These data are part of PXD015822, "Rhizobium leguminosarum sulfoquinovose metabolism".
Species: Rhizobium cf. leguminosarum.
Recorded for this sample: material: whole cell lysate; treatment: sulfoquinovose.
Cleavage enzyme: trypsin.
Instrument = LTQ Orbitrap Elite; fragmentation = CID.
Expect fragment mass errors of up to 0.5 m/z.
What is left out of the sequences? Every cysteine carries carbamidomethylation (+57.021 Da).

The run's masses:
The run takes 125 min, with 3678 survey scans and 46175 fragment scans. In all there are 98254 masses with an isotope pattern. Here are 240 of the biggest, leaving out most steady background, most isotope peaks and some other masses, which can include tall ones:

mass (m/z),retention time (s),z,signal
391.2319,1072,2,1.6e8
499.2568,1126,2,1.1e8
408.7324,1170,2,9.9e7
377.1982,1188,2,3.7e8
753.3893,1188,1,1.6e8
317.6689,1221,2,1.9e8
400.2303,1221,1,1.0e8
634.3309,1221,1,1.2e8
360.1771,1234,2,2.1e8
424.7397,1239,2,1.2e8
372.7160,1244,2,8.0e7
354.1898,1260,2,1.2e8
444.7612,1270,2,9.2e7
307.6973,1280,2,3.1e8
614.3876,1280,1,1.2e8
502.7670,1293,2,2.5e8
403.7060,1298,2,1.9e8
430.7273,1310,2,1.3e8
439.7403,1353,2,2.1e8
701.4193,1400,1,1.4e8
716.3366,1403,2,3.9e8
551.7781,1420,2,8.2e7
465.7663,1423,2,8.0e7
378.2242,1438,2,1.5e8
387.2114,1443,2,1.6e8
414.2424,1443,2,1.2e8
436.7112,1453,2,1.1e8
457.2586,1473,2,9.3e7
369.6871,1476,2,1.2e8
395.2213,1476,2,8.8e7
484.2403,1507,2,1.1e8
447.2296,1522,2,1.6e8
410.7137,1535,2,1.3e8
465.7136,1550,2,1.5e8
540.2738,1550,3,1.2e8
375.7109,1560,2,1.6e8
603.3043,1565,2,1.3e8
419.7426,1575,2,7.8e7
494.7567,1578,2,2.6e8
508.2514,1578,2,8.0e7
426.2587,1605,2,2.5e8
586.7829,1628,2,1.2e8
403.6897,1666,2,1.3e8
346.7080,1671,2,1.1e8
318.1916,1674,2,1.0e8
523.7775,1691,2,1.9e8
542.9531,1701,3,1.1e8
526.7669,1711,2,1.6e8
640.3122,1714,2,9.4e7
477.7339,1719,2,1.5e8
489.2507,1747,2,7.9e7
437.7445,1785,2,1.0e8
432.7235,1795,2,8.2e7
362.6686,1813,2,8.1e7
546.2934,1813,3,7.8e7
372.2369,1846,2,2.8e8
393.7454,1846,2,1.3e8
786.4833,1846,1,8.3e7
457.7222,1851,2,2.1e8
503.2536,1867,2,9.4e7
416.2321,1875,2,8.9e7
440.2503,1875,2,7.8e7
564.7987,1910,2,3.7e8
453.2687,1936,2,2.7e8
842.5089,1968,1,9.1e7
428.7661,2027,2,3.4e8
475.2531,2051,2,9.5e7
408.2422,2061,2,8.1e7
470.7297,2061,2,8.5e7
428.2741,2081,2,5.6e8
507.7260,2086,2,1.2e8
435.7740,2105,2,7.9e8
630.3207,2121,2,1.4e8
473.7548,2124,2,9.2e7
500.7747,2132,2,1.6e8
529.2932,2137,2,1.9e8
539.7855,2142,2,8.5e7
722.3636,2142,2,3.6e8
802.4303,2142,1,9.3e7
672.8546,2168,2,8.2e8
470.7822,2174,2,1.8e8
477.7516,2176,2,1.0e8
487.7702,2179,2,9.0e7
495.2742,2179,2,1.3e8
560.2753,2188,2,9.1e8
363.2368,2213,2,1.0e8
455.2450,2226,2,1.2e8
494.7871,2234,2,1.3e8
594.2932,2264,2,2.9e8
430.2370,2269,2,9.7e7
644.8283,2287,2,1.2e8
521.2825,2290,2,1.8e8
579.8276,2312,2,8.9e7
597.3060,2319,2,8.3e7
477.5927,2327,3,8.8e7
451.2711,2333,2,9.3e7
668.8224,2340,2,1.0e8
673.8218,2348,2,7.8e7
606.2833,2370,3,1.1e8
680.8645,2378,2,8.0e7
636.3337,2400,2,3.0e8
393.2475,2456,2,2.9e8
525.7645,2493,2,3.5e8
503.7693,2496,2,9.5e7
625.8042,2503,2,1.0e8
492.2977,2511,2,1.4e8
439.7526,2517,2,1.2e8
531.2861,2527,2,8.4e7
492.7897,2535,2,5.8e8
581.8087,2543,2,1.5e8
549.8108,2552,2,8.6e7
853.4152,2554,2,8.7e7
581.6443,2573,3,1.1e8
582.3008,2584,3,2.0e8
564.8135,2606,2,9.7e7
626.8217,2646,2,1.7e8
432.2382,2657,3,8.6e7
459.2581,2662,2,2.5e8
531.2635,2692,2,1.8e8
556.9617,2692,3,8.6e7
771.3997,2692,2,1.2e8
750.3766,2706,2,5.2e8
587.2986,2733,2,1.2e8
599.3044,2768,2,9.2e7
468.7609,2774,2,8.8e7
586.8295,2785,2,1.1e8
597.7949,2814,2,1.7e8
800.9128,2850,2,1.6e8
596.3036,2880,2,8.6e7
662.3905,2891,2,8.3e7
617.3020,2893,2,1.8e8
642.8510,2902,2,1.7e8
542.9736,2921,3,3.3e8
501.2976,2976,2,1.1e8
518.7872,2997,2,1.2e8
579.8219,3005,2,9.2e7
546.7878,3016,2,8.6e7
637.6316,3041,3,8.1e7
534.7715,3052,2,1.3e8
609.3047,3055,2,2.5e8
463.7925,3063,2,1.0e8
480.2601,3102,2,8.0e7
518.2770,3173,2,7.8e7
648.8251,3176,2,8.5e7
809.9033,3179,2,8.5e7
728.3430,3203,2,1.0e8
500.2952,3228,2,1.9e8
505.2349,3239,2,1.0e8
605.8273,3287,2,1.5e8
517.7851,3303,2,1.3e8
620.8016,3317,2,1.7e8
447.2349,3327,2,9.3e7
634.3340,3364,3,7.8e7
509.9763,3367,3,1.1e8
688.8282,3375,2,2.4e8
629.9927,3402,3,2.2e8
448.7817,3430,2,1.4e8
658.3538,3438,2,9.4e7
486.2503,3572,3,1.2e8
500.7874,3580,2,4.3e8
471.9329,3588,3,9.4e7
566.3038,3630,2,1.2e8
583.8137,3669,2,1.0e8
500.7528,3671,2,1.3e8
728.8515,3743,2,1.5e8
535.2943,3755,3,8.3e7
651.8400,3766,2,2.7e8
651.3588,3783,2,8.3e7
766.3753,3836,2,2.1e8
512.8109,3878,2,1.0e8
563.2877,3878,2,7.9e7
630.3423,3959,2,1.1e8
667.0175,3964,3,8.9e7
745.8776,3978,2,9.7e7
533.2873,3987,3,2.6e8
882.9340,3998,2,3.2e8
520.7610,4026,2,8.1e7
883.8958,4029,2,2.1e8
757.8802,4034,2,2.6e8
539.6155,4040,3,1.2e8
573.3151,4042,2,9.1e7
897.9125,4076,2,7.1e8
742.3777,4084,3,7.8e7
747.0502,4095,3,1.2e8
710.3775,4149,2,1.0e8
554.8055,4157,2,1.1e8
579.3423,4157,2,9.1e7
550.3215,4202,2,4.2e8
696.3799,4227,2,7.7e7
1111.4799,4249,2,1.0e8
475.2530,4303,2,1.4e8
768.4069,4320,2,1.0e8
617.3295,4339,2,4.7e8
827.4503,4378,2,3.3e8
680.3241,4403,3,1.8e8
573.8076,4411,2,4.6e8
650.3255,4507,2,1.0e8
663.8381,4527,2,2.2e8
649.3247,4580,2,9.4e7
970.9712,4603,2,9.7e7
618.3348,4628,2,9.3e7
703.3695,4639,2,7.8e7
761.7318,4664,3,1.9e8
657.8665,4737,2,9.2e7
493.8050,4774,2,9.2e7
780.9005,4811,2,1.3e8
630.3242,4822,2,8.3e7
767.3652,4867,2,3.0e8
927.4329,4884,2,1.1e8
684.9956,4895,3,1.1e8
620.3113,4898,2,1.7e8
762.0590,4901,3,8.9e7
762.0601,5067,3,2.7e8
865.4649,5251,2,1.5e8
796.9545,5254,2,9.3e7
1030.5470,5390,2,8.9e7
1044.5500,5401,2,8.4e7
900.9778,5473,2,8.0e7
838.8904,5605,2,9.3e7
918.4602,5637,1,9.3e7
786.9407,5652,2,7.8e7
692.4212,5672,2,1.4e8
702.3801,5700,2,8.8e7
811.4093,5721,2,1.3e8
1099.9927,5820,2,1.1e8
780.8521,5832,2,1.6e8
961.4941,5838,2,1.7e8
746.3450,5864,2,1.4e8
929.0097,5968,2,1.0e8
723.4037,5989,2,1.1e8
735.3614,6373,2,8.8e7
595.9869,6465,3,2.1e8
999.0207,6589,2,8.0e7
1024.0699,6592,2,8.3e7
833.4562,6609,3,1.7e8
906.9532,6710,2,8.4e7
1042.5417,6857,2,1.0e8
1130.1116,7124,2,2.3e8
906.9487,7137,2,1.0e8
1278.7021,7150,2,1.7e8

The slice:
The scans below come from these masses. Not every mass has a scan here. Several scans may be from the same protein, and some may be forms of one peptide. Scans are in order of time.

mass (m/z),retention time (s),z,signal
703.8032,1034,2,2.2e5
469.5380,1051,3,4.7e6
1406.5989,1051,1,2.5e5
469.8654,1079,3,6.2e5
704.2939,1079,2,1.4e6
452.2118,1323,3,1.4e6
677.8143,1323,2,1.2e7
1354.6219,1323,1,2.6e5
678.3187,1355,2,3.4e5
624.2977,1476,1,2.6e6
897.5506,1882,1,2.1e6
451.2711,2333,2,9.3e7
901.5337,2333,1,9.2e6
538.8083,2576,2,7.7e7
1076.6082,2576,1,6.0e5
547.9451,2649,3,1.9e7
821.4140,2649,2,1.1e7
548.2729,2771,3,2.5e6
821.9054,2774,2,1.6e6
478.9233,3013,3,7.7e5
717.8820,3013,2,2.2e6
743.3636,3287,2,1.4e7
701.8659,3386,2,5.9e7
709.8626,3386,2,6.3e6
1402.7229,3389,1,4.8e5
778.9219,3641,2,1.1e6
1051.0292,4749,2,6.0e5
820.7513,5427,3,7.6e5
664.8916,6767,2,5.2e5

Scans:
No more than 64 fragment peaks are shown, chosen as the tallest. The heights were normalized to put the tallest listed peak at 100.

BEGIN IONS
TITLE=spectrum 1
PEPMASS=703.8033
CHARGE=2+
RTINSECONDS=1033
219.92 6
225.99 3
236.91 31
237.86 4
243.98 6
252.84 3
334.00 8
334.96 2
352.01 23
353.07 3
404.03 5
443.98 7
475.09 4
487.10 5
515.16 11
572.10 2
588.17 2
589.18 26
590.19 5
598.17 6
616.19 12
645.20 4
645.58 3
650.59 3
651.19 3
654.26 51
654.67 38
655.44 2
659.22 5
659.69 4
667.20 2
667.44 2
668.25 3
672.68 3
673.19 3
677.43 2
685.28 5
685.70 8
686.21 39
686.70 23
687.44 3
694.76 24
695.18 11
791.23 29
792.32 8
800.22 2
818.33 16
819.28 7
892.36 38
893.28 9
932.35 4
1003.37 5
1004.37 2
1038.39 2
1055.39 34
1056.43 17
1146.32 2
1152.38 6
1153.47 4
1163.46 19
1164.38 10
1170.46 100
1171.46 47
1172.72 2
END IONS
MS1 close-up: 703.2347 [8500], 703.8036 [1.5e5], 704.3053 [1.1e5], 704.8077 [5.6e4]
Candidate peptides:
1. VHDYTSDNACPK, probability 99%
From: BMP family ABC transporter substrate-binding protein (DLJ82_3182, A0A2Z4YL06, Rhizobium leguminosarum)
Fragment ions: 236.91 -> b(2)+, 243.98 -> y(2)+, 334.00 -> b(3)-H2O+, 352.01 -> b(3)+, 353.07 -> b(3)+ M+1, 404.03 -> y(3)+, 475.09 -> y(4)+, 487.10 -> a(4)+, 515.16 -> b(4)+, 588.17 -> a(5)+, 589.18 -> y(5)+, 590.19 -> y(5)+ M+1, 598.17 -> b(5)-H2O+, 616.19 -> b(5)+, 654.26 -> y(11)++, 685.28 -> b(6)-H2O+, 694.76 -> precursor-H2O++, 791.23 -> y(7)+, 792.32 -> y(7)+ M+1, 800.22 -> b(7)-H2O+, 818.33 -> b(7)+, 819.28 -> b(7)+ M+1, 892.36 -> y(8)+, 893.28 -> y(8)+ M+1, 932.35 -> b(8)+, 1003.37 -> b(9)+, 1004.37 -> b(9)+ M+1, 1038.39 -> y(9)-NH3+, 1055.39 -> y(9)+, 1056.43 -> y(9)+ M+1, 1146.32 -> b(10)-NH3+, 1152.38 -> y(10)-H2O+, 1163.46 -> b(10)+, 1164.38 -> b(10)+ M+1, 1170.46 -> y(10)+, 1171.46 -> y(10)+ M+1

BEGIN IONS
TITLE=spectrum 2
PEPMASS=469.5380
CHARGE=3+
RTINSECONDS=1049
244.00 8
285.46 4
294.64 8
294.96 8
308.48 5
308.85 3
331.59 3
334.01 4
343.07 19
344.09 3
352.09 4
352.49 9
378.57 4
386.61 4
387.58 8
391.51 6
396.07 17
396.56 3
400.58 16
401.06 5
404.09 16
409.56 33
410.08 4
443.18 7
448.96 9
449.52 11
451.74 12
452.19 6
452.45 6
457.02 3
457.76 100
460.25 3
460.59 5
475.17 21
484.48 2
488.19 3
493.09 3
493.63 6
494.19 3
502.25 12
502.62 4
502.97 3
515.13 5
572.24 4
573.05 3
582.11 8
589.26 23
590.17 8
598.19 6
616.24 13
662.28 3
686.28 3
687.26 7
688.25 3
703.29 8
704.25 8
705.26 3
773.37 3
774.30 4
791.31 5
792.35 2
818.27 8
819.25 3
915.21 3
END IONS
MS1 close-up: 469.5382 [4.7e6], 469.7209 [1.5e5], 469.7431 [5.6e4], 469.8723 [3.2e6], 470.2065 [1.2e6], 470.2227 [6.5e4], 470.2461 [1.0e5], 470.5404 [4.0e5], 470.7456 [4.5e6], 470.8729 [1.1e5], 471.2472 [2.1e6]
Same neutral mass as scan 1, at another charge and at about the same time. The peaks in common include that scan's b(4)+, b(5)+, b(7)+, y(2)+, y(3)+, y(4)+, y(5)+ and y(7)+.
Candidate peptides:
1. VHDYTSDNACPK, probability 99%
From: BMP family ABC transporter substrate-binding protein (DLJ82_3182, A0A2Z4YL06, Rhizobium leguminosarum)
Fragment ions: 244.00 -> y(2)+, 343.07 -> b(6)-H2O++, 352.49 -> y(6)++ or b(6)++, 387.58 -> y(7)-NH3++ or y(7)-H2O++, 396.07 -> y(7)++, 400.58 -> b(7)-H2O++, 404.09 -> y(3)+, 409.56 -> b(7)++, 457.76 -> b(8)-H2O++, 475.17 -> y(4)+, 502.25 -> b(9)++, 515.13 -> b(4)+, 572.24 -> y(5)-NH3+, 589.26 -> y(5)+, 590.17 -> y(5)+ M+1, 598.19 -> b(5)-H2O+, 616.24 -> b(5)+, 703.29 -> b(6)+, 704.25 -> y(6)+, 705.26 -> y(6)+ M+1, 791.31 -> y(7)+, 792.35 -> y(7)+ M+1, 818.27 -> b(7)+, 819.25 -> b(7)+ M+1

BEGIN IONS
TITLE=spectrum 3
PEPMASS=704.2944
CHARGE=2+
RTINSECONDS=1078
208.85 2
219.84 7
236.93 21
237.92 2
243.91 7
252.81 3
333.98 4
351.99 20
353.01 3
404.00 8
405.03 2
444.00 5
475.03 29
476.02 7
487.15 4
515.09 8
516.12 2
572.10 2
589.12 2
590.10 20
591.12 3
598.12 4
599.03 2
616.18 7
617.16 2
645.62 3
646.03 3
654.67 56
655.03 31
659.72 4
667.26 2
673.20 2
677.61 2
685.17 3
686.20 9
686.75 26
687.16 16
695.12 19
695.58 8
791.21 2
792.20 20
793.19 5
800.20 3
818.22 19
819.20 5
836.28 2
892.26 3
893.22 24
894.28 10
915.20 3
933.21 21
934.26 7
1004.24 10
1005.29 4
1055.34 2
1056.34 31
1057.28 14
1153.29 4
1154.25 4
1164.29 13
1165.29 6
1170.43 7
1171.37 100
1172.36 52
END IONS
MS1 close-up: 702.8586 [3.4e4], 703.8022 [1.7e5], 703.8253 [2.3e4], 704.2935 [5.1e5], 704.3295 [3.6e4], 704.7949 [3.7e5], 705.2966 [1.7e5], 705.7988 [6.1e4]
Relative to scan 2, the neutral mass is about 0.98 Da heavier. Shared peaks include that scan's b(4)+, b(5)+, b(7)+, y(2)+, y(3)+ and y(4)+.
Candidate peptides:
1. VHDYTSDN(+0.98)ACPK, probability 99%
From: BMP family ABC transporter substrate-binding protein (DLJ82_3182, A0A2Z4YL06, Rhizobium leguminosarum)
Fragment ions: 236.93 -> b(2)+, 243.91 -> y(2)+, 333.98 -> b(3)-H2O+, 351.99 -> b(3)+, 404.00 -> y(3)+, 405.03 -> y(3)+ M+1, 475.03 -> y(4)+, 476.02 -> y(4)+ M+1, 487.15 -> a(4)+, 515.09 -> b(4)+, 516.12 -> b(4)+ M+1, 572.10 -> y(5)-H2O+, 590.10 -> y(5)+, 591.12 -> y(5)+ M+1, 598.12 -> b(5)-H2O+, 616.18 -> b(5)+, 617.16 -> b(5)+ M+1, 654.67 -> y(11)++, 685.17 -> b(6)-H2O+, 687.16 -> y(6)-H2O+, 695.12 -> precursor-H2O++, 792.20 -> y(7)+, 793.19 -> y(7)+ M+1, 800.20 -> b(7)-H2O+, 818.22 -> b(7)+, 819.20 -> b(7)+ M+1, 893.22 -> y(8)+, 894.28 -> y(8)+ M+1, 915.20 -> b(8)-H2O+, 933.21 -> b(8)+, 934.26 -> b(8)+ M+1, 1004.24 -> b(9)+, 1005.29 -> b(9)+ M+1, 1056.34 -> y(9)+, 1057.28 -> y(9)+ M+1, 1153.29 -> y(10)-H2O+, 1164.29 -> b(10)+, 1165.29 -> b(10)+ M+1, 1171.37 -> y(10)+, 1172.36 -> y(10)+ M+1

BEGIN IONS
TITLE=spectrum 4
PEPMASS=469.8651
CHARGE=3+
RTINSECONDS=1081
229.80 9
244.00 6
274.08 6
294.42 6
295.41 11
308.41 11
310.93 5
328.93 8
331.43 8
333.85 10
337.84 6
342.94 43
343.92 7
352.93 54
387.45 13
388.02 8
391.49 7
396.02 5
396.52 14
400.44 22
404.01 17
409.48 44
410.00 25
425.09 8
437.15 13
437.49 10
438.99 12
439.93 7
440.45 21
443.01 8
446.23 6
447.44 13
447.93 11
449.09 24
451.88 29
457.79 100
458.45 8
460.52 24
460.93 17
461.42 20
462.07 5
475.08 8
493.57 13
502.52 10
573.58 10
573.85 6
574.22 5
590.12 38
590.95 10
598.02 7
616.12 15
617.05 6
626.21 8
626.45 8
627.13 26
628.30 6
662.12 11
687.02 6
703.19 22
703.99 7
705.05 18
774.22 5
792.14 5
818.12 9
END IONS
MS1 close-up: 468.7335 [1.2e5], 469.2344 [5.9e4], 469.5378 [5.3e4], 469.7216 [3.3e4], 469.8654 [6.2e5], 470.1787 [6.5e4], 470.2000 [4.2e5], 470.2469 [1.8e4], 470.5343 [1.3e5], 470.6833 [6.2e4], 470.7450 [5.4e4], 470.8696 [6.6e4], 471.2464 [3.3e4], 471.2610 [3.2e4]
Same neutral mass as scan 3, in a different charge state and at about the same time. Recurring here: scan 3's b(5)+, b(7)+, y(2)+, y(3)+, y(4)+, y(5)+ and y(7)+.
Candidate peptides:
1. VHDYTSDN(+0.98)ACPK, probability 98%
From: BMP family ABC transporter substrate-binding protein (DLJ82_3182, A0A2Z4YL06, Rhizobium leguminosarum)
Fragment ions: 244.00 -> y(2)+, 342.94 -> b(6)-H2O++, 352.93 -> y(6)++, 396.52 -> y(7)++, 404.01 -> y(3)+, 409.48 -> b(7)++, 475.08 -> y(4)+, 493.57 -> b(9)-H2O++, 502.52 -> b(9)++, 573.58 -> b(10)-H2O++, 590.12 -> y(5)+, 590.95 -> y(5)+ M+1, 616.12 -> b(5)+, 617.05 -> b(5)+ M+1, 703.19 -> b(6)+, 703.99 -> b(6)+ M+1, 774.22 -> y(7)-H2O+, 792.14 -> y(7)+, 818.12 -> b(7)+

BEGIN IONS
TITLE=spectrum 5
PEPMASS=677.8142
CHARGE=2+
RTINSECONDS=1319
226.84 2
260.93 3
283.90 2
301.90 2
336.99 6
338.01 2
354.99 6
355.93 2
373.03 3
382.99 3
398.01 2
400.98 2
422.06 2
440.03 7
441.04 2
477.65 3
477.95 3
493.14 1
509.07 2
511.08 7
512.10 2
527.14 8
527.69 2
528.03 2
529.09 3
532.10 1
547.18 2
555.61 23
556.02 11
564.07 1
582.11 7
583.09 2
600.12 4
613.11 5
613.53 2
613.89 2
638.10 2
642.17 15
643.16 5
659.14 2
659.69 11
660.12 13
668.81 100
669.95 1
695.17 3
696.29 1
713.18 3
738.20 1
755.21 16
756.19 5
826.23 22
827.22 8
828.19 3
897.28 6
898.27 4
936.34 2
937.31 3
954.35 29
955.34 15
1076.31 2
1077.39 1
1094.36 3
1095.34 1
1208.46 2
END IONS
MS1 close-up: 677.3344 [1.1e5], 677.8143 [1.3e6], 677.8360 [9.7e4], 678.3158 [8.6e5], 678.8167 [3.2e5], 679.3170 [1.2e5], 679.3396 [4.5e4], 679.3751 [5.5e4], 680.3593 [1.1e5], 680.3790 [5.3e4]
Candidate peptides:
1. EDGVGAAIDEHNK, probability 99%
From: BMP family ABC transporter substrate-binding protein (DLJ82_3182, A0A2Z4YL06, Rhizobium leguminosarum)
Fragment ions: 226.84 -> b(2)-H2O+, 260.93 -> y(2)+, 301.90 -> b(3)+, 373.03 -> a(4)+, 382.99 -> b(4)-H2O+, 398.01 -> y(3)+, 440.03 -> b(5)-H2O+, 441.04 -> b(5)-H2O+ M+1, 477.65 -> y(9)++, 511.08 -> b(6)-H2O+, 527.14 -> y(4)+, 529.09 -> b(6)+, 555.61 -> y(11)++, 582.11 -> b(7)-H2O+, 583.09 -> b(7)-H2O+ M+1, 600.12 -> b(7)+, 613.11 -> y(12)++, 642.17 -> y(5)+, 643.16 -> y(5)+ M+1, 668.81 -> precursor-H2O++, 695.17 -> b(8)-H2O+, 696.29 -> b(8)-H2O+ M+1, 713.18 -> b(8)+, 755.21 -> y(6)+, 756.19 -> y(6)+ M+1, 826.23 -> y(7)+, 827.22 -> y(7)+ M+1, 897.28 -> y(8)+, 898.27 -> y(8)+ M+1, 937.31 -> y(9)-NH3+, 954.35 -> y(9)+, 955.34 -> y(9)+ M+1, 1094.36 -> b(11)+, 1095.34 -> b(11)+ M+1

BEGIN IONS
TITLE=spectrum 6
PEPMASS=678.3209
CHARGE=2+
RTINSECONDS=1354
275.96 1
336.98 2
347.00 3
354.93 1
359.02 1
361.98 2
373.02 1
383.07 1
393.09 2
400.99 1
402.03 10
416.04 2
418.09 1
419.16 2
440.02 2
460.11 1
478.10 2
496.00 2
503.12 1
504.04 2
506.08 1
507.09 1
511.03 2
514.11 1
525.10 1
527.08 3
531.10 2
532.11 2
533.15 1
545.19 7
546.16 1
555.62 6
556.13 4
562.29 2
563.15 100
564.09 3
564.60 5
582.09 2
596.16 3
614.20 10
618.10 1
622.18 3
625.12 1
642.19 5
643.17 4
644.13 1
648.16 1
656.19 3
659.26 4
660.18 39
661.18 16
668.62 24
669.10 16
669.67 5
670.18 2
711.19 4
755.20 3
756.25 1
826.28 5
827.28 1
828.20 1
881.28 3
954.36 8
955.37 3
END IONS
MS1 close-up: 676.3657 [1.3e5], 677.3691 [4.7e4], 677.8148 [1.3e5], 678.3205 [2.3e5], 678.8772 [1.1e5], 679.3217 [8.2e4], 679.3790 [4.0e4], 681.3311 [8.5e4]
Candidate peptides:
1. EDGVGAAIDEHNK isolated at M+1, probability 90%
From: BMP family ABC transporter substrate-binding protein (DLJ82_3182, A0A2Z4YL06, Rhizobium leguminosarum)
Fragment ions: 527.08 -> y(4)+, 642.19 -> y(5)+, 668.62 -> precursor-H2O++, 755.20 -> y(6)+, 756.25 -> y(6)+ M+1, 826.28 -> y(7)+, 827.28 -> y(7)+ M+1, 954.36 -> y(9)+, 955.37 -> y(9)+ M+1

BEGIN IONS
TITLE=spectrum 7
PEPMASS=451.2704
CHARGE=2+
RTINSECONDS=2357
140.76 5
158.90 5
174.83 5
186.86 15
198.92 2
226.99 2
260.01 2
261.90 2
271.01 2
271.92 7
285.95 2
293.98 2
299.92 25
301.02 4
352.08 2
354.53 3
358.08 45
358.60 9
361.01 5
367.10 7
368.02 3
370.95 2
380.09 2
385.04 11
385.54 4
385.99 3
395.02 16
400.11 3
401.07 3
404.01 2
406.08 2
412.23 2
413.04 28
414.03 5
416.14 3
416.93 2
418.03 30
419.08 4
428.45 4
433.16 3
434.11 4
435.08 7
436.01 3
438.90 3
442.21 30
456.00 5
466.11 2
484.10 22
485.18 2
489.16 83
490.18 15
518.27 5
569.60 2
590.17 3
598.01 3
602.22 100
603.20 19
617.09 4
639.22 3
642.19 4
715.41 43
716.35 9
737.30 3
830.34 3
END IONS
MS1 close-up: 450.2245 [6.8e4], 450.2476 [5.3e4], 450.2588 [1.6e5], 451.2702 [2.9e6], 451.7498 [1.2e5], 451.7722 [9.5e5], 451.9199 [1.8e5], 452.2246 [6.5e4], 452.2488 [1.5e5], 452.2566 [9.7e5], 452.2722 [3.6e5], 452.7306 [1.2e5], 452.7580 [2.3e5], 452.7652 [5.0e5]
Candidate peptides:
1. ADIIAGTIK, probability 99%
From: BMP family ABC transporter substrate-binding protein (DLJ82_3182, A0A2Z4YL06, Rhizobium leguminosarum)
Fragment ions: 158.90 -> a(2)+, 186.86 -> b(2)+, 260.01 -> y(2)+, 271.92 -> a(3)+, 299.92 -> b(3)+, 358.08 -> y(7)++, 361.01 -> y(3)+, 385.04 -> a(4)+, 395.02 -> b(4)-H2O+, 400.11 -> y(4)-H2O+, 401.07 -> y(4)-NH3+, 413.04 -> b(4)+, 414.03 -> b(4)+ M+1, 418.03 -> y(4)+, 419.08 -> y(4)+ M+1, 442.21 -> precursor-H2O++, 466.11 -> b(5)-H2O+, 484.10 -> b(5)+, 485.18 -> b(5)+ M+1, 489.16 -> y(5)+, 490.18 -> y(5)+ M+1, 602.22 -> y(6)+, 603.20 -> y(6)+ M+1, 642.19 -> b(7)+, 715.41 -> y(7)+, 716.35 -> y(7)+ M+1, 737.30 -> b(8)-H2O+, 830.34 -> y(8)+

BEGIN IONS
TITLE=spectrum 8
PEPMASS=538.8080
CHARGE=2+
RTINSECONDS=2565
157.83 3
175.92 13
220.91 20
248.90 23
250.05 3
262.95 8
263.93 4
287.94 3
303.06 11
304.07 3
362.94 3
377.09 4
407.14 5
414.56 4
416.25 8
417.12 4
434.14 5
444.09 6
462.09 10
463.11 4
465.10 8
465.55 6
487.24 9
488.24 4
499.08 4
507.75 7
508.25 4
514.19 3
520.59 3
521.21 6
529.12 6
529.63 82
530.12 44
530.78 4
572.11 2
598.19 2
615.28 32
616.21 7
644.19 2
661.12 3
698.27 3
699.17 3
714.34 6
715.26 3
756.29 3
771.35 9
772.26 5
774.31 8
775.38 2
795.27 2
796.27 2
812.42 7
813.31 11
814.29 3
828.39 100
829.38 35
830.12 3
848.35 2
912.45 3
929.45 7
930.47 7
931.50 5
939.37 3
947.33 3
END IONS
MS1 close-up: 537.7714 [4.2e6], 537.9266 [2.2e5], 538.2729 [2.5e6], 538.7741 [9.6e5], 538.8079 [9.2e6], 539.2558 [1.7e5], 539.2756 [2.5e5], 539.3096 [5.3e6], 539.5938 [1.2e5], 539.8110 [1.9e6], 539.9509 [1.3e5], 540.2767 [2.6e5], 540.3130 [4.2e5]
Candidate peptides:
1. FTGGVQALGVK, probability 99%
From: BMP family ABC transporter substrate-binding protein (DLJ82_3182, A0A2Z4YL06, Rhizobium leguminosarum)
Fragment ions: 220.91 -> a(2)+, 248.90 -> b(2)+, 303.06 -> y(3)+, 416.25 -> y(4)+, 434.14 -> a(5)+, 444.09 -> b(5)-H2O+, 462.09 -> b(5)+, 465.10 -> y(10)++, 487.24 -> y(5)+, 488.24 -> y(5)+ M+1, 529.63 -> precursor-H2O++, 572.11 -> b(6)-H2O+, 615.28 -> y(6)+, 616.21 -> y(6)+ M+1, 644.19 -> b(7)-NH3+, 714.34 -> y(7)+, 715.26 -> y(7)+ M+1, 756.29 -> b(8)-H2O+, 771.35 -> y(8)+, 772.26 -> y(8)+ M+1, 774.31 -> b(8)+, 775.38 -> b(8)+ M+1, 813.31 -> b(9)-H2O+, 828.39 -> y(9)+, 829.38 -> y(9)+ M+1, 929.45 -> y(10)+, 930.47 -> b(10)+, 931.50 -> b(10)+ M+1

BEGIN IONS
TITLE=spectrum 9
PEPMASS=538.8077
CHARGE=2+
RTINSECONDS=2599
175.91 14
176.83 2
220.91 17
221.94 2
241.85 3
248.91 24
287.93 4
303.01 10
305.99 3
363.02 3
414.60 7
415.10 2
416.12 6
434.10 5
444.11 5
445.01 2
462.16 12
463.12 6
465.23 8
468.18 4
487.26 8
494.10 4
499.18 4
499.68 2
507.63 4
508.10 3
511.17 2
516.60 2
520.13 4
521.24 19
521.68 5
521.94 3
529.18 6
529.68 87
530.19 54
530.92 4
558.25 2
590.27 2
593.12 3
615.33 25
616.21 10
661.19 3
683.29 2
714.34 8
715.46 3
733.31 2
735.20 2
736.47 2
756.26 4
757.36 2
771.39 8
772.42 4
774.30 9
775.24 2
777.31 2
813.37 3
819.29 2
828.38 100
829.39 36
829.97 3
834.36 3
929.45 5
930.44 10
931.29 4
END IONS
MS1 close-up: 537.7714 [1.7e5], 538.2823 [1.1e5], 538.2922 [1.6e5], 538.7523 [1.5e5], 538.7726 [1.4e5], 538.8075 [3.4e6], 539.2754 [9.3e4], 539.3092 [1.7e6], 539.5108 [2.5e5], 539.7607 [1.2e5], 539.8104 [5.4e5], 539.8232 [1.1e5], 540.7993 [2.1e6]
Same precursor as scan 8. Recurring here: that scan's y(4)+, y(5)+, y(6)+, y(7)+, y(8)+, y(9)+, y(10)+ and y(10)++.
Candidate peptides:
1. FTGGVQALGVK, probability 99%
From: BMP family ABC transporter substrate-binding protein (DLJ82_3182, A0A2Z4YL06, Rhizobium leguminosarum)
Fragment ions: 220.91 -> a(2)+, 248.91 -> b(2)+, 303.01 -> y(3)+, 305.99 -> b(3)+, 363.02 -> b(4)+, 416.12 -> y(4)+, 434.10 -> a(5)+, 444.11 -> b(5)-H2O+, 462.16 -> b(5)+, 465.23 -> y(10)++, 487.26 -> y(5)+, 529.68 -> precursor-H2O++, 590.27 -> b(6)+, 615.33 -> y(6)+, 616.21 -> y(6)+ M+1, 661.19 -> b(7)+, 714.34 -> y(7)+, 715.46 -> y(7)+ M+1, 756.26 -> b(8)-H2O+, 771.39 -> y(8)+, 772.42 -> y(8)+ M+1, 774.30 -> b(8)+, 775.24 -> b(8)+ M+1, 813.37 -> b(9)-H2O+, 828.38 -> y(9)+, 829.39 -> y(9)+ M+1, 929.45 -> y(10)+, 930.44 -> b(10)+, 931.29 -> b(10)+ M+1

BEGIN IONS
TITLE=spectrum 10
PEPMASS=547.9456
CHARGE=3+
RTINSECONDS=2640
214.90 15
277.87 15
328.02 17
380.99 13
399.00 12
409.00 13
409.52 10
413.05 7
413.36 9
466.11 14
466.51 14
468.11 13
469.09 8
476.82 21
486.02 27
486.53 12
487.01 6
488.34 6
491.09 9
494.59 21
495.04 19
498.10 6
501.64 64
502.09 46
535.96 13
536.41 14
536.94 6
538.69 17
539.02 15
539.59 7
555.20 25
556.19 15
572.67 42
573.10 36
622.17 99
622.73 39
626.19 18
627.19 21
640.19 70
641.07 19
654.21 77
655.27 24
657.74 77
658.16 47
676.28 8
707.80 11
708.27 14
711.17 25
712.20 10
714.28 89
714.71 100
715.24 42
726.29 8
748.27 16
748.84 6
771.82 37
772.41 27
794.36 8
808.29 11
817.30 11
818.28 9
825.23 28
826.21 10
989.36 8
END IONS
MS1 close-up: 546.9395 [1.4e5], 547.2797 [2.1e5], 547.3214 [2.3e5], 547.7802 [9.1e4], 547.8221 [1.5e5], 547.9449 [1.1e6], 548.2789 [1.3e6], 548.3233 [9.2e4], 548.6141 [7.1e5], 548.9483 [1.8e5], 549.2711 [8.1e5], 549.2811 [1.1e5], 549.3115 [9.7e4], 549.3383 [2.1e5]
Candidate peptides:
1. RVDLAVYNAYNDTK, probability 99%
From: BMP family ABC transporter substrate-binding protein (DLJ82_3182, A0A2Z4YL06, Rhizobium leguminosarum)
Fragment ions: 409.00 -> b(7)++, 413.36 -> y(7)++, 466.11 -> b(8)++ or b(4)-H2O+, 494.59 -> y(8)++, 501.64 -> b(9)++, 555.20 -> b(5)+, 622.17 -> y(5)-H2O+, 640.19 -> y(5)+, 641.07 -> y(5)+ M+1, 654.21 -> b(6)+, 655.27 -> b(6)+ M+1, 711.17 -> y(6)+, 712.20 -> y(6)+ M+1, 748.27 -> b(13)++, 817.30 -> b(7)+, 825.23 -> y(7)+, 826.21 -> y(7)+ M+1

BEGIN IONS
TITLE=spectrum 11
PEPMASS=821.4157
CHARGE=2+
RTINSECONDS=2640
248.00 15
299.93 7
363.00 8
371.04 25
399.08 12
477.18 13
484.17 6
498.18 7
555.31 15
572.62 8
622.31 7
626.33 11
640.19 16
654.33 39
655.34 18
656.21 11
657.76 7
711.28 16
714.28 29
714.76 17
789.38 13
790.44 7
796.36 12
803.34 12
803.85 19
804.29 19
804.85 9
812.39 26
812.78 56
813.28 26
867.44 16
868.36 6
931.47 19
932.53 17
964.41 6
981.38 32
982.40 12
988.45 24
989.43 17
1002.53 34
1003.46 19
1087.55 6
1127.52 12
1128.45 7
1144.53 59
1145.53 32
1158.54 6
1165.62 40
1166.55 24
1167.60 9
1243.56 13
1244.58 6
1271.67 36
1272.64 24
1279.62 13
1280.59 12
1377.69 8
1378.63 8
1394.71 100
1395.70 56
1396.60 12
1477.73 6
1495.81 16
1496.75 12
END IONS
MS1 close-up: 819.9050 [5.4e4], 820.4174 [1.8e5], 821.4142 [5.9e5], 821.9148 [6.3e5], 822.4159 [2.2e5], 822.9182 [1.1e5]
Same neutral mass as scan 10, in a different charge state and at about the same time. Shared peaks include scan 10's b(5)+, b(6)+, y(5)+ and y(6)+.
Candidate peptides:
1. RVDLAVYNAYNDTK, probability 99%
From: BMP family ABC transporter substrate-binding protein (DLJ82_3182, A0A2Z4YL06, Rhizobium leguminosarum)
Fragment ions: 477.18 -> y(4)+, 484.17 -> b(4)+, 555.31 -> b(5)+, 622.31 -> y(5)-H2O+, 626.33 -> a(6)+, 640.19 -> y(5)+, 654.33 -> b(6)+, 655.34 -> b(6)+ M+1, 711.28 -> y(6)+, 812.78 -> precursor-H2O++, 931.47 -> b(8)+, 988.45 -> y(8)+, 989.43 -> y(8)+ M+1, 1002.53 -> b(9)+, 1003.46 -> b(9)+ M+1, 1087.55 -> y(9)+, 1158.54 -> y(10)+, 1165.62 -> b(10)+, 1166.55 -> b(10)+ M+1, 1271.67 -> y(11)+, 1272.64 -> y(11)+ M+1, 1279.62 -> b(11)+, 1280.59 -> b(11)+ M+1, 1377.69 -> b(12)-NH3+, 1378.63 -> b(12)-NH3+ M+1, 1394.71 -> b(12)+, 1395.70 -> b(12)+ M+1, 1477.73 -> b(13)-H2O+, 1495.81 -> b(13)+, 1496.75 -> b(13)+ M+1

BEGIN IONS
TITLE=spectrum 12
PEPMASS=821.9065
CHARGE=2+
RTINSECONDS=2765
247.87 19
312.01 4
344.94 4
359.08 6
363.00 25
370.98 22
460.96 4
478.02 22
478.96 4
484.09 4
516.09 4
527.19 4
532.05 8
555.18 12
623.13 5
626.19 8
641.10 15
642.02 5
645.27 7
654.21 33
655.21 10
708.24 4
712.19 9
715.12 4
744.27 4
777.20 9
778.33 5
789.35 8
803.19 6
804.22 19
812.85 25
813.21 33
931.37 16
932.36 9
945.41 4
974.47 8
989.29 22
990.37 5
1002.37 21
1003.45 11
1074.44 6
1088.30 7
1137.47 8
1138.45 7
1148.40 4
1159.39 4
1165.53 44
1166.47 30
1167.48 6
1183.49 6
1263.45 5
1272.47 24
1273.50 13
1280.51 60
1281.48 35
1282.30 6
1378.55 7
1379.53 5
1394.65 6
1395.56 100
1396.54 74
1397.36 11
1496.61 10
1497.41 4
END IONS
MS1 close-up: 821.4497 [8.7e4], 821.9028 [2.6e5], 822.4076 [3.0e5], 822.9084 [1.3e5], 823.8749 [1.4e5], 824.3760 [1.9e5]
Relative to scan 11, this peptide measures about 0.98 Da heavier. The peaks in common include scan 11's b(4)+, b(5)+, b(6)+, b(8)+, b(9)+ and b(10)+.
Candidate peptides:
1. RVDLAVYNAYN(+0.98)DTK, probability 99%
From: BMP family ABC transporter substrate-binding protein (DLJ82_3182, A0A2Z4YL06, Rhizobium leguminosarum)
Fragment ions: 247.87 -> y(2)+, 363.00 -> y(3)+, 370.98 -> b(3)+, 460.96 -> y(4)-NH3+, 478.02 -> y(4)+, 478.96 -> y(4)+ M+1, 484.09 -> b(4)+, 527.19 -> a(5)+, 555.18 -> b(5)+, 623.13 -> y(5)-H2O+, 626.19 -> a(6)+, 641.10 -> y(5)+, 642.02 -> y(5)+ M+1, 654.21 -> b(6)+, 655.21 -> b(6)+ M+1, 712.19 -> y(6)+, 789.35 -> a(7)+, 812.85 -> precursor-H2O++, 931.37 -> b(8)+, 932.36 -> b(8)+ M+1, 989.29 -> y(8)+, 990.37 -> y(8)+ M+1, 1002.37 -> b(9)+, 1003.45 -> b(9)+ M+1, 1088.30 -> y(9)+, 1137.47 -> a(10)+, 1148.40 -> b(10)-NH3+, 1159.39 -> y(10)+, 1165.53 -> b(10)+, 1166.47 -> b(10)+ M+1, 1263.45 -> b(11)-NH3+, 1272.47 -> y(11)+, 1273.50 -> y(11)+ M+1, 1280.51 -> b(11)+, 1281.48 -> b(11)+ M+1, 1378.55 -> b(12)-NH3+, 1379.53 -> b(12)-NH3+ M+1, 1395.56 -> b(12)+, 1396.54 -> b(12)+ M+1, 1496.61 -> b(13)+, 1497.41 -> b(13)+ M+1

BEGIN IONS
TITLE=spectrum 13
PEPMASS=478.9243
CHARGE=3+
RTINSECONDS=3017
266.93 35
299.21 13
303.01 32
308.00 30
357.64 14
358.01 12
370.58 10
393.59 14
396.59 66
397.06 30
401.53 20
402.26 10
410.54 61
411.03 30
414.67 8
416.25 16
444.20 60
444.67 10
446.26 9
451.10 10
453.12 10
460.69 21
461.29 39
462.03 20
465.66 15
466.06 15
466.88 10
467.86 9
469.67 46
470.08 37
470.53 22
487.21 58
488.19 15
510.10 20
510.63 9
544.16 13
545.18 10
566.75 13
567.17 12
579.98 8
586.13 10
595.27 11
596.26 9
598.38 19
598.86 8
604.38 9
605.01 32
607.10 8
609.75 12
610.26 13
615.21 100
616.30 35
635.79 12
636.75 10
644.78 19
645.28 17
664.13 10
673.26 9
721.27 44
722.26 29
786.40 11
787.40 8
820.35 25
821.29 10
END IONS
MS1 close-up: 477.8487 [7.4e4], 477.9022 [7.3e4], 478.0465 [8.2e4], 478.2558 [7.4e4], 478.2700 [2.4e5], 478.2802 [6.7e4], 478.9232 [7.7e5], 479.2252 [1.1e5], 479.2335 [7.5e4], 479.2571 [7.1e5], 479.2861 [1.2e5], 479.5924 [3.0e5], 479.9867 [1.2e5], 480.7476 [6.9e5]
Relative to scan 8, the neutral mass is about 358.15 Da heavier. Shared peaks include scan 8's y(3)+, y(4)+, y(5)+ and y(6)+. Moved by the same mass: that scan's b(2)+ to 607.10 (b(5)+ here), b(5)+ to 820.35 (b(8)+ here).
Candidate peptides:
1. N(+0.98)DKFTGGVQALGVK, probability 90%
From: BMP family ABC transporter substrate-binding protein (DLJ82_3182, A0A2Z4YL06, Rhizobium leguminosarum)
Fragment ions: 303.01 -> y(3)+, 357.64 -> y(7)++, 410.54 -> b(8)++, 414.67 -> y(9)++, 416.25 -> y(4)+, 487.21 -> y(5)+, 488.19 -> y(5)+ M+1, 510.10 -> b(10)++, 566.75 -> b(11)++, 595.27 -> b(12)++, 607.10 -> b(5)+, 615.21 -> y(6)+, 616.30 -> y(6)+ M+1, 644.78 -> b(13)++, 664.13 -> b(6)+, 721.27 -> b(7)+, 820.35 -> b(8)+, 821.29 -> b(8)+ M+1

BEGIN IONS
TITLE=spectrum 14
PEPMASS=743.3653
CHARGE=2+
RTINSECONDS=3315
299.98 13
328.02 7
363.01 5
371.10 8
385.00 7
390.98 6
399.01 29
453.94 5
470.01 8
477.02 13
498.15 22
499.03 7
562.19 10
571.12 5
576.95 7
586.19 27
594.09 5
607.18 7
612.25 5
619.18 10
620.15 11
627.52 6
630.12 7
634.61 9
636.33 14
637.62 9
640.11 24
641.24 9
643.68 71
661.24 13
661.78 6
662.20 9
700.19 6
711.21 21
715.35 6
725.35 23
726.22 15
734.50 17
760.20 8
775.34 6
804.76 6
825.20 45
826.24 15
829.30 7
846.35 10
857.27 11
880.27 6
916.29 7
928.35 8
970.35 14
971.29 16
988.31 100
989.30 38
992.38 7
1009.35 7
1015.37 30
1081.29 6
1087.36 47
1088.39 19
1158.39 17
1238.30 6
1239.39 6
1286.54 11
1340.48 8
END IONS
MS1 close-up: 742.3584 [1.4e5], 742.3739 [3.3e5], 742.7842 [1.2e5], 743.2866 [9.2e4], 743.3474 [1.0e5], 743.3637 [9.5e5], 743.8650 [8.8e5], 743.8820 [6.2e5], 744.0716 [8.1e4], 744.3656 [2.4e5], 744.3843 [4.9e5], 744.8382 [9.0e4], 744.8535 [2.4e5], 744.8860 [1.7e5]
Compared with scan 10, this peptide measures about 156.10 Da lighter. The peaks in common include scan 10's y(5)+, y(6)+ and y(7)+. Moved by the same mass: that scan's b(5)+ to 399.01 (b(4)+ here), b(6)+ to 498.15 (b(5)+ here), b(7)+ to 661.24 (b(6)+ here).
Candidate peptides:
1. VDLAVYNAYNDTK, probability 99%
From: BMP family ABC transporter substrate-binding protein (DLJ82_3182, A0A2Z4YL06, Rhizobium leguminosarum)
Fragment ions: 299.98 -> a(3)+, 328.02 -> b(3)+, 363.01 -> y(3)+, 371.10 -> a(4)+, 399.01 -> b(4)+, 477.02 -> y(4)+, 498.15 -> b(5)+, 499.03 -> b(5)+ M+1, 636.33 -> y(11)++, 640.11 -> y(5)+, 641.24 -> y(5)+ M+1, 661.24 -> b(6)+, 711.21 -> y(6)+, 734.50 -> precursor-H2O++, 775.34 -> b(7)+, 825.20 -> y(7)+, 826.24 -> y(7)+ M+1, 829.30 -> b(8)-NH3+, 846.35 -> b(8)+, 970.35 -> y(8)-H2O+, 971.29 -> y(8)-NH3+, 988.31 -> y(8)+, 989.30 -> y(8)+ M+1, 992.38 -> b(9)-NH3+, 1009.35 -> b(9)+, 1087.36 -> y(9)+, 1088.39 -> y(9)+ M+1, 1158.39 -> y(10)+, 1238.30 -> b(11)+

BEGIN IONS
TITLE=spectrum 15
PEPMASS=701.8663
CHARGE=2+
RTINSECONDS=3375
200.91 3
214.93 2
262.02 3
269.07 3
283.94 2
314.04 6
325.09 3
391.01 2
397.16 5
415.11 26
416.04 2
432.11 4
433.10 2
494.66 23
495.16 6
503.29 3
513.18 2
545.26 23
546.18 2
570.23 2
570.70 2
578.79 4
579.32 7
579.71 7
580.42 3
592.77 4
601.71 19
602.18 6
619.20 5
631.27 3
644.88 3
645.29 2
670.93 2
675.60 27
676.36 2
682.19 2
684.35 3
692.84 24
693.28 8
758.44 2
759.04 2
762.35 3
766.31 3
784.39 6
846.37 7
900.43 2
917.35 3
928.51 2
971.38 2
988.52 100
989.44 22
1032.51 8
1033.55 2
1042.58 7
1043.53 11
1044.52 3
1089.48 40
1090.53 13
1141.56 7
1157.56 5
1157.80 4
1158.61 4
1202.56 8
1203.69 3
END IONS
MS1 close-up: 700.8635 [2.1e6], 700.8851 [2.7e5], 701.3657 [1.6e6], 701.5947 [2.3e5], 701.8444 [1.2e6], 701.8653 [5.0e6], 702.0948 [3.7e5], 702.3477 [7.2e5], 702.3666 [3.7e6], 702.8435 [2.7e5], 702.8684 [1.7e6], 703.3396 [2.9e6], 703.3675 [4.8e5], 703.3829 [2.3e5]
Candidate peptides:
1. SLITPEMQAAVDK, probability 99%
From: BMP family ABC transporter substrate-binding protein (DLJ82_3182, A0A2Z4YL06, Rhizobium leguminosarum)
Fragment ions: 262.02 -> y(2)+, 314.04 -> b(3)+, 397.16 -> b(4)-H2O+, 415.11 -> b(4)+ or y(4)-NH3+, 432.11 -> y(4)+, 494.66 -> y(9)++, 503.29 -> y(5)+, 545.26 -> y(10)++, 601.71 -> y(11)++, 631.27 -> y(6)+, 692.84 -> precursor-H2O++, 762.35 -> y(7)+, 900.43 -> b(8)+, 988.52 -> y(9)+, 989.44 -> y(9)+ M+1, 1042.58 -> b(10)+, 1089.48 -> y(10)+, 1090.53 -> y(10)+ M+1, 1141.56 -> b(11)+, 1202.56 -> y(11)+, 1203.69 -> y(11)+ M+1

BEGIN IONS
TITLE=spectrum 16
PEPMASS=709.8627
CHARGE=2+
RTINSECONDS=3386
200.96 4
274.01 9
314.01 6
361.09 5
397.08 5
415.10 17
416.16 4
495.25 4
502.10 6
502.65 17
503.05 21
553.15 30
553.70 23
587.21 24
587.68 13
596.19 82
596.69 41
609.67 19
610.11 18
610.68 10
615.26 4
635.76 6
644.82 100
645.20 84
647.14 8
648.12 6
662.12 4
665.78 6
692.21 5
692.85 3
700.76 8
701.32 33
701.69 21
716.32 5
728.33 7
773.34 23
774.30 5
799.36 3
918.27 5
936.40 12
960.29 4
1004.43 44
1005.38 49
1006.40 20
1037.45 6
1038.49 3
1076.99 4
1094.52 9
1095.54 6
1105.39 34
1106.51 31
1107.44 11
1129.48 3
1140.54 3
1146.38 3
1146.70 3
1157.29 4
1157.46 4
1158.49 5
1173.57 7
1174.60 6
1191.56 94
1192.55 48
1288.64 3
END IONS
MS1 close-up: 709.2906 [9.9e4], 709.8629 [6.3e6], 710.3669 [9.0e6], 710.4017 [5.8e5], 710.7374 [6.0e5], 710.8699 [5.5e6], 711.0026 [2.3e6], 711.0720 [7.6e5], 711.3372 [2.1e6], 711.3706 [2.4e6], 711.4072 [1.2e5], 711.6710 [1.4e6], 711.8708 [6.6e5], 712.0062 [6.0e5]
Against scan 15, this peptide measures about 15.99 Da heavier. Shared peaks include scan 15's b(3)+ and y(5)+. Moved by the same mass, divided by the ion's charge: scan 15's b(11)+ to 1157.29, y(9)+ to 1004.43, y(9)++ to 502.65, y(10)+ to 1105.39, y(10)++ to 553.15.
Candidate peptides:
1. SLITPEM(+15.99)QAAVDK, probability 98%
From: BMP family ABC transporter substrate-binding protein (DLJ82_3182, A0A2Z4YL06, Rhizobium leguminosarum)
Fragment ions: 200.96 -> b(2)+, 314.01 -> b(3)+, 361.09 -> y(3)+, 397.08 -> b(4)-H2O+, 415.10 -> b(4)+, 416.16 -> b(4)+ M+1, 502.65 -> y(9)++, 503.05 -> y(5)+, 553.15 -> y(10)++, 609.67 -> y(11)++, 700.76 -> precursor-H2O++, 701.69 -> precursor-NH3++, 1004.43 -> y(9)+, 1105.39 -> y(10)+, 1129.48 -> a(11)+, 1140.54 -> b(11)-NH3+, 1157.29 -> b(11)+

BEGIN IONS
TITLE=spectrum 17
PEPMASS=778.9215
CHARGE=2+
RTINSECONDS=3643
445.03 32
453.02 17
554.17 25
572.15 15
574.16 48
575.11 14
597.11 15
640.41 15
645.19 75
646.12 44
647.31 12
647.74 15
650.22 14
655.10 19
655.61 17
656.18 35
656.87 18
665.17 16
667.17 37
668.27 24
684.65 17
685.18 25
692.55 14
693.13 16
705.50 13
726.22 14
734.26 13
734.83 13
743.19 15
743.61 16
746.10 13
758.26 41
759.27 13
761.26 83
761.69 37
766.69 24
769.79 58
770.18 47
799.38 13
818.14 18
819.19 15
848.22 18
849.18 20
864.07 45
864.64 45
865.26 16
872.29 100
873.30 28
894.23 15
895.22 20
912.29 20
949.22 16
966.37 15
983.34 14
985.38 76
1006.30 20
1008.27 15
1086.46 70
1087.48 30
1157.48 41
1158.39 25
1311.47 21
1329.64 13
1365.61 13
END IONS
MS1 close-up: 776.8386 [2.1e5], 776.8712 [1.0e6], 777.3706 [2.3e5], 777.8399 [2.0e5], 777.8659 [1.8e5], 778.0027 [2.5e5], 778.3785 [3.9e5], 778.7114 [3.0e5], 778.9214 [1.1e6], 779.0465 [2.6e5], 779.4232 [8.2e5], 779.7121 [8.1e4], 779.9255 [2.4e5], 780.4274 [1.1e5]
Candidate peptides:
1. INTAATLNLAEQAAR, probability 99%
From: NAD dependent epimerase/dehydratase family protein (DLJ82_1457, A0A2Z4YCT4, Rhizobium leguminosarum)
Fragment ions: 445.03 -> y(4)+, 453.02 -> b(5)-H2O+, 554.17 -> b(6)-H2O+, 572.15 -> b(6)+, 574.16 -> y(5)+, 575.11 -> y(5)+ M+1, 645.19 -> y(6)+, 665.17 -> y(13)++, 685.18 -> b(7)+, 758.26 -> y(7)+, 759.27 -> y(7)+ M+1, 769.79 -> precursor-H2O++, 799.38 -> b(8)+, 872.29 -> y(8)+, 873.30 -> y(8)+ M+1, 912.29 -> b(9)+, 966.37 -> b(10)-NH3+, 983.34 -> b(10)+, 985.38 -> y(9)+, 1086.46 -> y(10)+, 1087.48 -> y(10)+ M+1, 1157.48 -> y(11)+, 1158.39 -> y(11)+ M+1, 1311.47 -> b(13)+, 1329.64 -> y(13)+, 1365.61 -> b(14)-NH3+

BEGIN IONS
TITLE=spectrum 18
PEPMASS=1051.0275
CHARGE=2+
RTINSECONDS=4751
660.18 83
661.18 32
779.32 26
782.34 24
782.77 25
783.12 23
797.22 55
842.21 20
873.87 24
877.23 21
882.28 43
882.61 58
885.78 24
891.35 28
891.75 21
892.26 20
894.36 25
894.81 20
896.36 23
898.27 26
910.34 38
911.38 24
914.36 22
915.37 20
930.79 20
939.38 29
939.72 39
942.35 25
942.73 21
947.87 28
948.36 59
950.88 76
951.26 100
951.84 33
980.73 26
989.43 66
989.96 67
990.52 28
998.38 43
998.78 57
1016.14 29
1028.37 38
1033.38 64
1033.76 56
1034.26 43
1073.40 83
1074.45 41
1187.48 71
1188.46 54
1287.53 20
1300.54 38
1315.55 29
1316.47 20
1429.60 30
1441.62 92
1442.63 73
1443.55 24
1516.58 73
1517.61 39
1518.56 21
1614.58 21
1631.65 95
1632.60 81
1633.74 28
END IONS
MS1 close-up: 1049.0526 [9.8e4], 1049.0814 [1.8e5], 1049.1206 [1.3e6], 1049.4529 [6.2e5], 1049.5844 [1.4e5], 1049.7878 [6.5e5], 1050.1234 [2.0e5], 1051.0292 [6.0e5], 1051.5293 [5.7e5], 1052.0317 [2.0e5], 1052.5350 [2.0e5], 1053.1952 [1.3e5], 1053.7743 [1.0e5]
Candidate peptides:
1. LSIGVDSNQNYLHPGSVLTS, probability 99%
From: BMP family ABC transporter substrate-binding protein (DLJ82_3182, A0A2Z4YL06, Rhizobium leguminosarum)
Fragment ions: 660.18 -> y(7)+, 661.18 -> y(7)+ M+1, 779.32 -> y(8)-H2O+, 797.22 -> y(8)+, 891.35 -> b(17)++, 894.36 -> y(17)++, 896.36 -> b(9)-H2O+, 910.34 -> y(9)+, 911.38 -> y(9)+ M+1, 914.36 -> b(9)+, 947.87 -> b(18)++, 950.88 -> y(18)++, 998.38 -> b(19)++, 1028.37 -> b(10)+, 1073.40 -> y(10)+, 1074.45 -> y(10)+ M+1, 1187.48 -> y(11)+, 1188.46 -> y(11)+ M+1, 1287.53 -> b(12)-NH3+, 1315.55 -> y(12)+, 1316.47 -> y(12)+ M+1, 1429.60 -> y(13)+, 1441.62 -> b(13)+, 1442.63 -> b(13)+ M+1, 1516.58 -> y(14)+, 1517.61 -> y(14)+ M+1, 1614.58 -> y(15)-NH3+, 1631.65 -> y(15)+, 1632.60 -> y(15)+ M+1

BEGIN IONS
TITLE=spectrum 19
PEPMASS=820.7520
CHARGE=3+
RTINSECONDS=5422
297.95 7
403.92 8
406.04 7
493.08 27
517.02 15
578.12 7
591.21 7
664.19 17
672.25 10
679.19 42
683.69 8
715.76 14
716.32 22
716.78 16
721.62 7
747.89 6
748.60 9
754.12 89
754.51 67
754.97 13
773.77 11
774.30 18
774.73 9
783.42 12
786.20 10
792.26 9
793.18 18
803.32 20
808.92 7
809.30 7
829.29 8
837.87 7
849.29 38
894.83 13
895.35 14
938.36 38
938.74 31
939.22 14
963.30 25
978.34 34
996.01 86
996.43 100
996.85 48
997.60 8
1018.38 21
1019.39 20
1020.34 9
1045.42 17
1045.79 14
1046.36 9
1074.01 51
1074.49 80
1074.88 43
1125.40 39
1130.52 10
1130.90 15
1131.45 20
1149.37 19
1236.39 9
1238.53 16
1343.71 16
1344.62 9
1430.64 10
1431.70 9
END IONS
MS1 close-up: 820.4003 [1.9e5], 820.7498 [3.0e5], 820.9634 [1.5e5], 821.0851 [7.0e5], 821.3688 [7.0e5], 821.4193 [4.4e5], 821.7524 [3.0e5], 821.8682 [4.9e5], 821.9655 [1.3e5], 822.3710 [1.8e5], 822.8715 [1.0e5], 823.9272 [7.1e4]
Candidate peptides:
1. LSIGVDSNQN(+0.98)YLHPGSVLTSMVK, probability 70%
2. LSIGVDSN(+0.98)QNYLHPGSVLTSMVK, probability 10%
3. LSIGVDSNQ(+0.98)NYLHPGSVLTSMVK, probability 10%
The doubt is over which residue is modified.
From: BMP family ABC transporter substrate-binding protein (DLJ82_3182, A0A2Z4YL06, Rhizobium leguminosarum)
Fragment ions, assuming the first: 578.12 -> y(11)++, 672.25 -> b(7)+, 716.32 -> y(13)++ or y(20)+++, 754.12 -> y(21)+++, 774.30 -> y(14)++, 783.42 -> y(22)+++, 786.20 -> b(8)+, 837.87 -> y(15)++, 895.35 -> y(16)++, 938.36 -> y(17)++, 996.43 -> y(18)++, 1018.38 -> y(10)+, 1045.42 -> y(19)++, 1074.49 -> y(20)++, 1130.90 -> y(21)++

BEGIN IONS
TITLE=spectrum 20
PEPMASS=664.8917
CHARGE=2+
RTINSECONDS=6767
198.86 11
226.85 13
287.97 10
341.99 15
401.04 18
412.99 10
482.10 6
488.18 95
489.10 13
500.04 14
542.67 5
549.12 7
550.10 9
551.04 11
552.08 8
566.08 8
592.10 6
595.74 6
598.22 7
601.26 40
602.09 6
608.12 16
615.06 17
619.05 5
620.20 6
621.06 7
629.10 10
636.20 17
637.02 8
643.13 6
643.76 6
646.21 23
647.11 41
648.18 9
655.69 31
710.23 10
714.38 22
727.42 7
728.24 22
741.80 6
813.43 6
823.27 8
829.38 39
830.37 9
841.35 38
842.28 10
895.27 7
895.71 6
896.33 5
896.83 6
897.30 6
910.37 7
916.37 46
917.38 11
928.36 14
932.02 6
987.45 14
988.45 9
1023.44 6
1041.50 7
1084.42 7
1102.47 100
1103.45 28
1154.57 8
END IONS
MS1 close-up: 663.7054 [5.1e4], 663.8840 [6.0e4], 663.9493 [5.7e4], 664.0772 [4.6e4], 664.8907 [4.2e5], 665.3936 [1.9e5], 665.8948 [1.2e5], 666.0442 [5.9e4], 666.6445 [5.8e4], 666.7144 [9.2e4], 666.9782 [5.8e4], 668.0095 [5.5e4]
Candidate peptides:
1. LLDASDLISLLR, probability 99%
From: Uncharacterized protein (A4U53_26290, A0A179BK21, Rhizobium leguminosarum)
Fragment ions: 287.97 -> y(2)+, 341.99 -> b(3)+, 401.04 -> y(3)+, 412.99 -> b(4)+, 482.10 -> b(5)-H2O+, 488.18 -> y(4)+, 489.10 -> y(4)+ M+1, 500.04 -> b(5)+, 542.67 -> y(10)-H2O++, 601.26 -> y(5)+, 602.09 -> y(5)+ M+1, 608.12 -> y(11)++, 615.06 -> b(6)+, 655.69 -> precursor-H2O++, 710.23 -> b(7)-H2O+, 714.38 -> y(6)+, 728.24 -> b(7)+, 813.43 -> a(8)+, 823.27 -> b(8)-H2O+, 829.38 -> y(7)+, 830.37 -> y(7)+ M+1, 841.35 -> b(8)+, 842.28 -> b(8)+ M+1, 910.37 -> b(9)-H2O+, 916.37 -> y(8)+, 917.38 -> y(8)+ M+1, 928.36 -> b(9)+, 987.45 -> y(9)+, 988.45 -> y(9)+ M+1, 1023.44 -> b(10)-H2O+, 1041.50 -> b(10)+, 1084.42 -> y(10)-H2O+, 1102.47 -> y(10)+, 1103.45 -> y(10)+ M+1, 1154.57 -> b(11)+

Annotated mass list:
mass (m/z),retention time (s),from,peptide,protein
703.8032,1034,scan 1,VHDYTSDNACPK,BMP family ABC transporter substrate-binding protein (A0A2Z4YL06)
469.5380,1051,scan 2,VHDYTSDNACPK,BMP family ABC transporter substrate-binding protein (A0A2Z4YL06)
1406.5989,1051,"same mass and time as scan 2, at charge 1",VHDYTSDNACPK,BMP family ABC transporter substrate-binding protein (A0A2Z4YL06)
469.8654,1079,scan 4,VHDYTSDN(+0.98)ACPK,BMP family ABC transporter substrate-binding protein (A0A2Z4YL06)
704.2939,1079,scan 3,VHDYTSDN(+0.98)ACPK,BMP family ABC transporter substrate-binding protein (A0A2Z4YL06)
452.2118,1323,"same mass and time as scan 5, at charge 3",EDGVGAAIDEHNK,BMP family ABC transporter substrate-binding protein (A0A2Z4YL06)
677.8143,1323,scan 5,EDGVGAAIDEHNK,BMP family ABC transporter substrate-binding protein (A0A2Z4YL06)
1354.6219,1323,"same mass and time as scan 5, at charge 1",EDGVGAAIDEHNK,BMP family ABC transporter substrate-binding protein (A0A2Z4YL06)
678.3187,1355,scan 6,EDGVGAAIDEHNK isolated at M+1,BMP family ABC transporter substrate-binding protein (A0A2Z4YL06)
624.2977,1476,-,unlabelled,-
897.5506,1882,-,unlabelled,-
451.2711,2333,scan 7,ADIIAGTIK,BMP family ABC transporter substrate-binding protein (A0A2Z4YL06)
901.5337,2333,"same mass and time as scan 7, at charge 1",ADIIAGTIK,BMP family ABC transporter substrate-binding protein (A0A2Z4YL06)
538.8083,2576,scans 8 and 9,FTGGVQALGVK,BMP family ABC transporter substrate-binding protein (A0A2Z4YL06)
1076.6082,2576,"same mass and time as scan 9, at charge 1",FTGGVQALGVK,BMP family ABC transporter substrate-binding protein (A0A2Z4YL06)
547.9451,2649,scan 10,RVDLAVYNAYNDTK,BMP family ABC transporter substrate-binding protein (A0A2Z4YL06)
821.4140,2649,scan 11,RVDLAVYNAYNDTK,BMP family ABC transporter substrate-binding protein (A0A2Z4YL06)
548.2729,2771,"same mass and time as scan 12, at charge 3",RVDLAVYNAYN(+0.98)DTK,BMP family ABC transporter substrate-binding protein (A0A2Z4YL06)
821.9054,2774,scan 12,RVDLAVYNAYN(+0.98)DTK,BMP family ABC transporter substrate-binding protein (A0A2Z4YL06)
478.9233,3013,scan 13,N(+0.98)DKFTGGVQALGVK,BMP family ABC transporter substrate-binding protein (A0A2Z4YL06)
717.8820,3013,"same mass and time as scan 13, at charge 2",N(+0.98)DKFTGGVQALGVK,BMP family ABC transporter substrate-binding protein (A0A2Z4YL06)
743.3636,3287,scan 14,VDLAVYNAYNDTK,BMP family ABC transporter substrate-binding protein (A0A2Z4YL06)
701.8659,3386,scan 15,SLITPEMQAAVDK,BMP family ABC transporter substrate-binding protein (A0A2Z4YL06)
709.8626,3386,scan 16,SLITPEM(+15.99)QAAVDK,BMP family ABC transporter substrate-binding protein (A0A2Z4YL06)
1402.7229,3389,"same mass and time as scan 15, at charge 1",SLITPEMQAAVDK,BMP family ABC transporter substrate-binding protein (A0A2Z4YL06)
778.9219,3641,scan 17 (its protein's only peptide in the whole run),INTAATLNLAEQAAR,NAD dependent epimerase/dehydratase family protein (A0A2Z4YCT4) (rests on one peptide)
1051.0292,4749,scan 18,LSIGVDSNQNYLHPGSVLTS,BMP family ABC transporter substrate-binding protein (A0A2Z4YL06)
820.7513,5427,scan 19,LSIGVDSNQN(+0.98)YLHPGSVLTSMVK (site uncertain),BMP family ABC transporter substrate-binding protein (A0A2Z4YL06)
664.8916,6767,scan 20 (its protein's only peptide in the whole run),LLDASDLISLLR,Uncharacterized protein (A0A179BK21) (rests on one peptide)

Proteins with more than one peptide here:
- Scans 1, 2, 3, 4, 5, 6, 7, 8, 9, 10, 11, 12, 13, 14, 15, 16, 18 and 19: 10 peptides of BMP family ABC transporter substrate-binding protein (DLJ82_3182, A0A2Z4YL06, Rhizobium leguminosarum). These scans cover residues 231-307 and 310-330 of its 330 residues.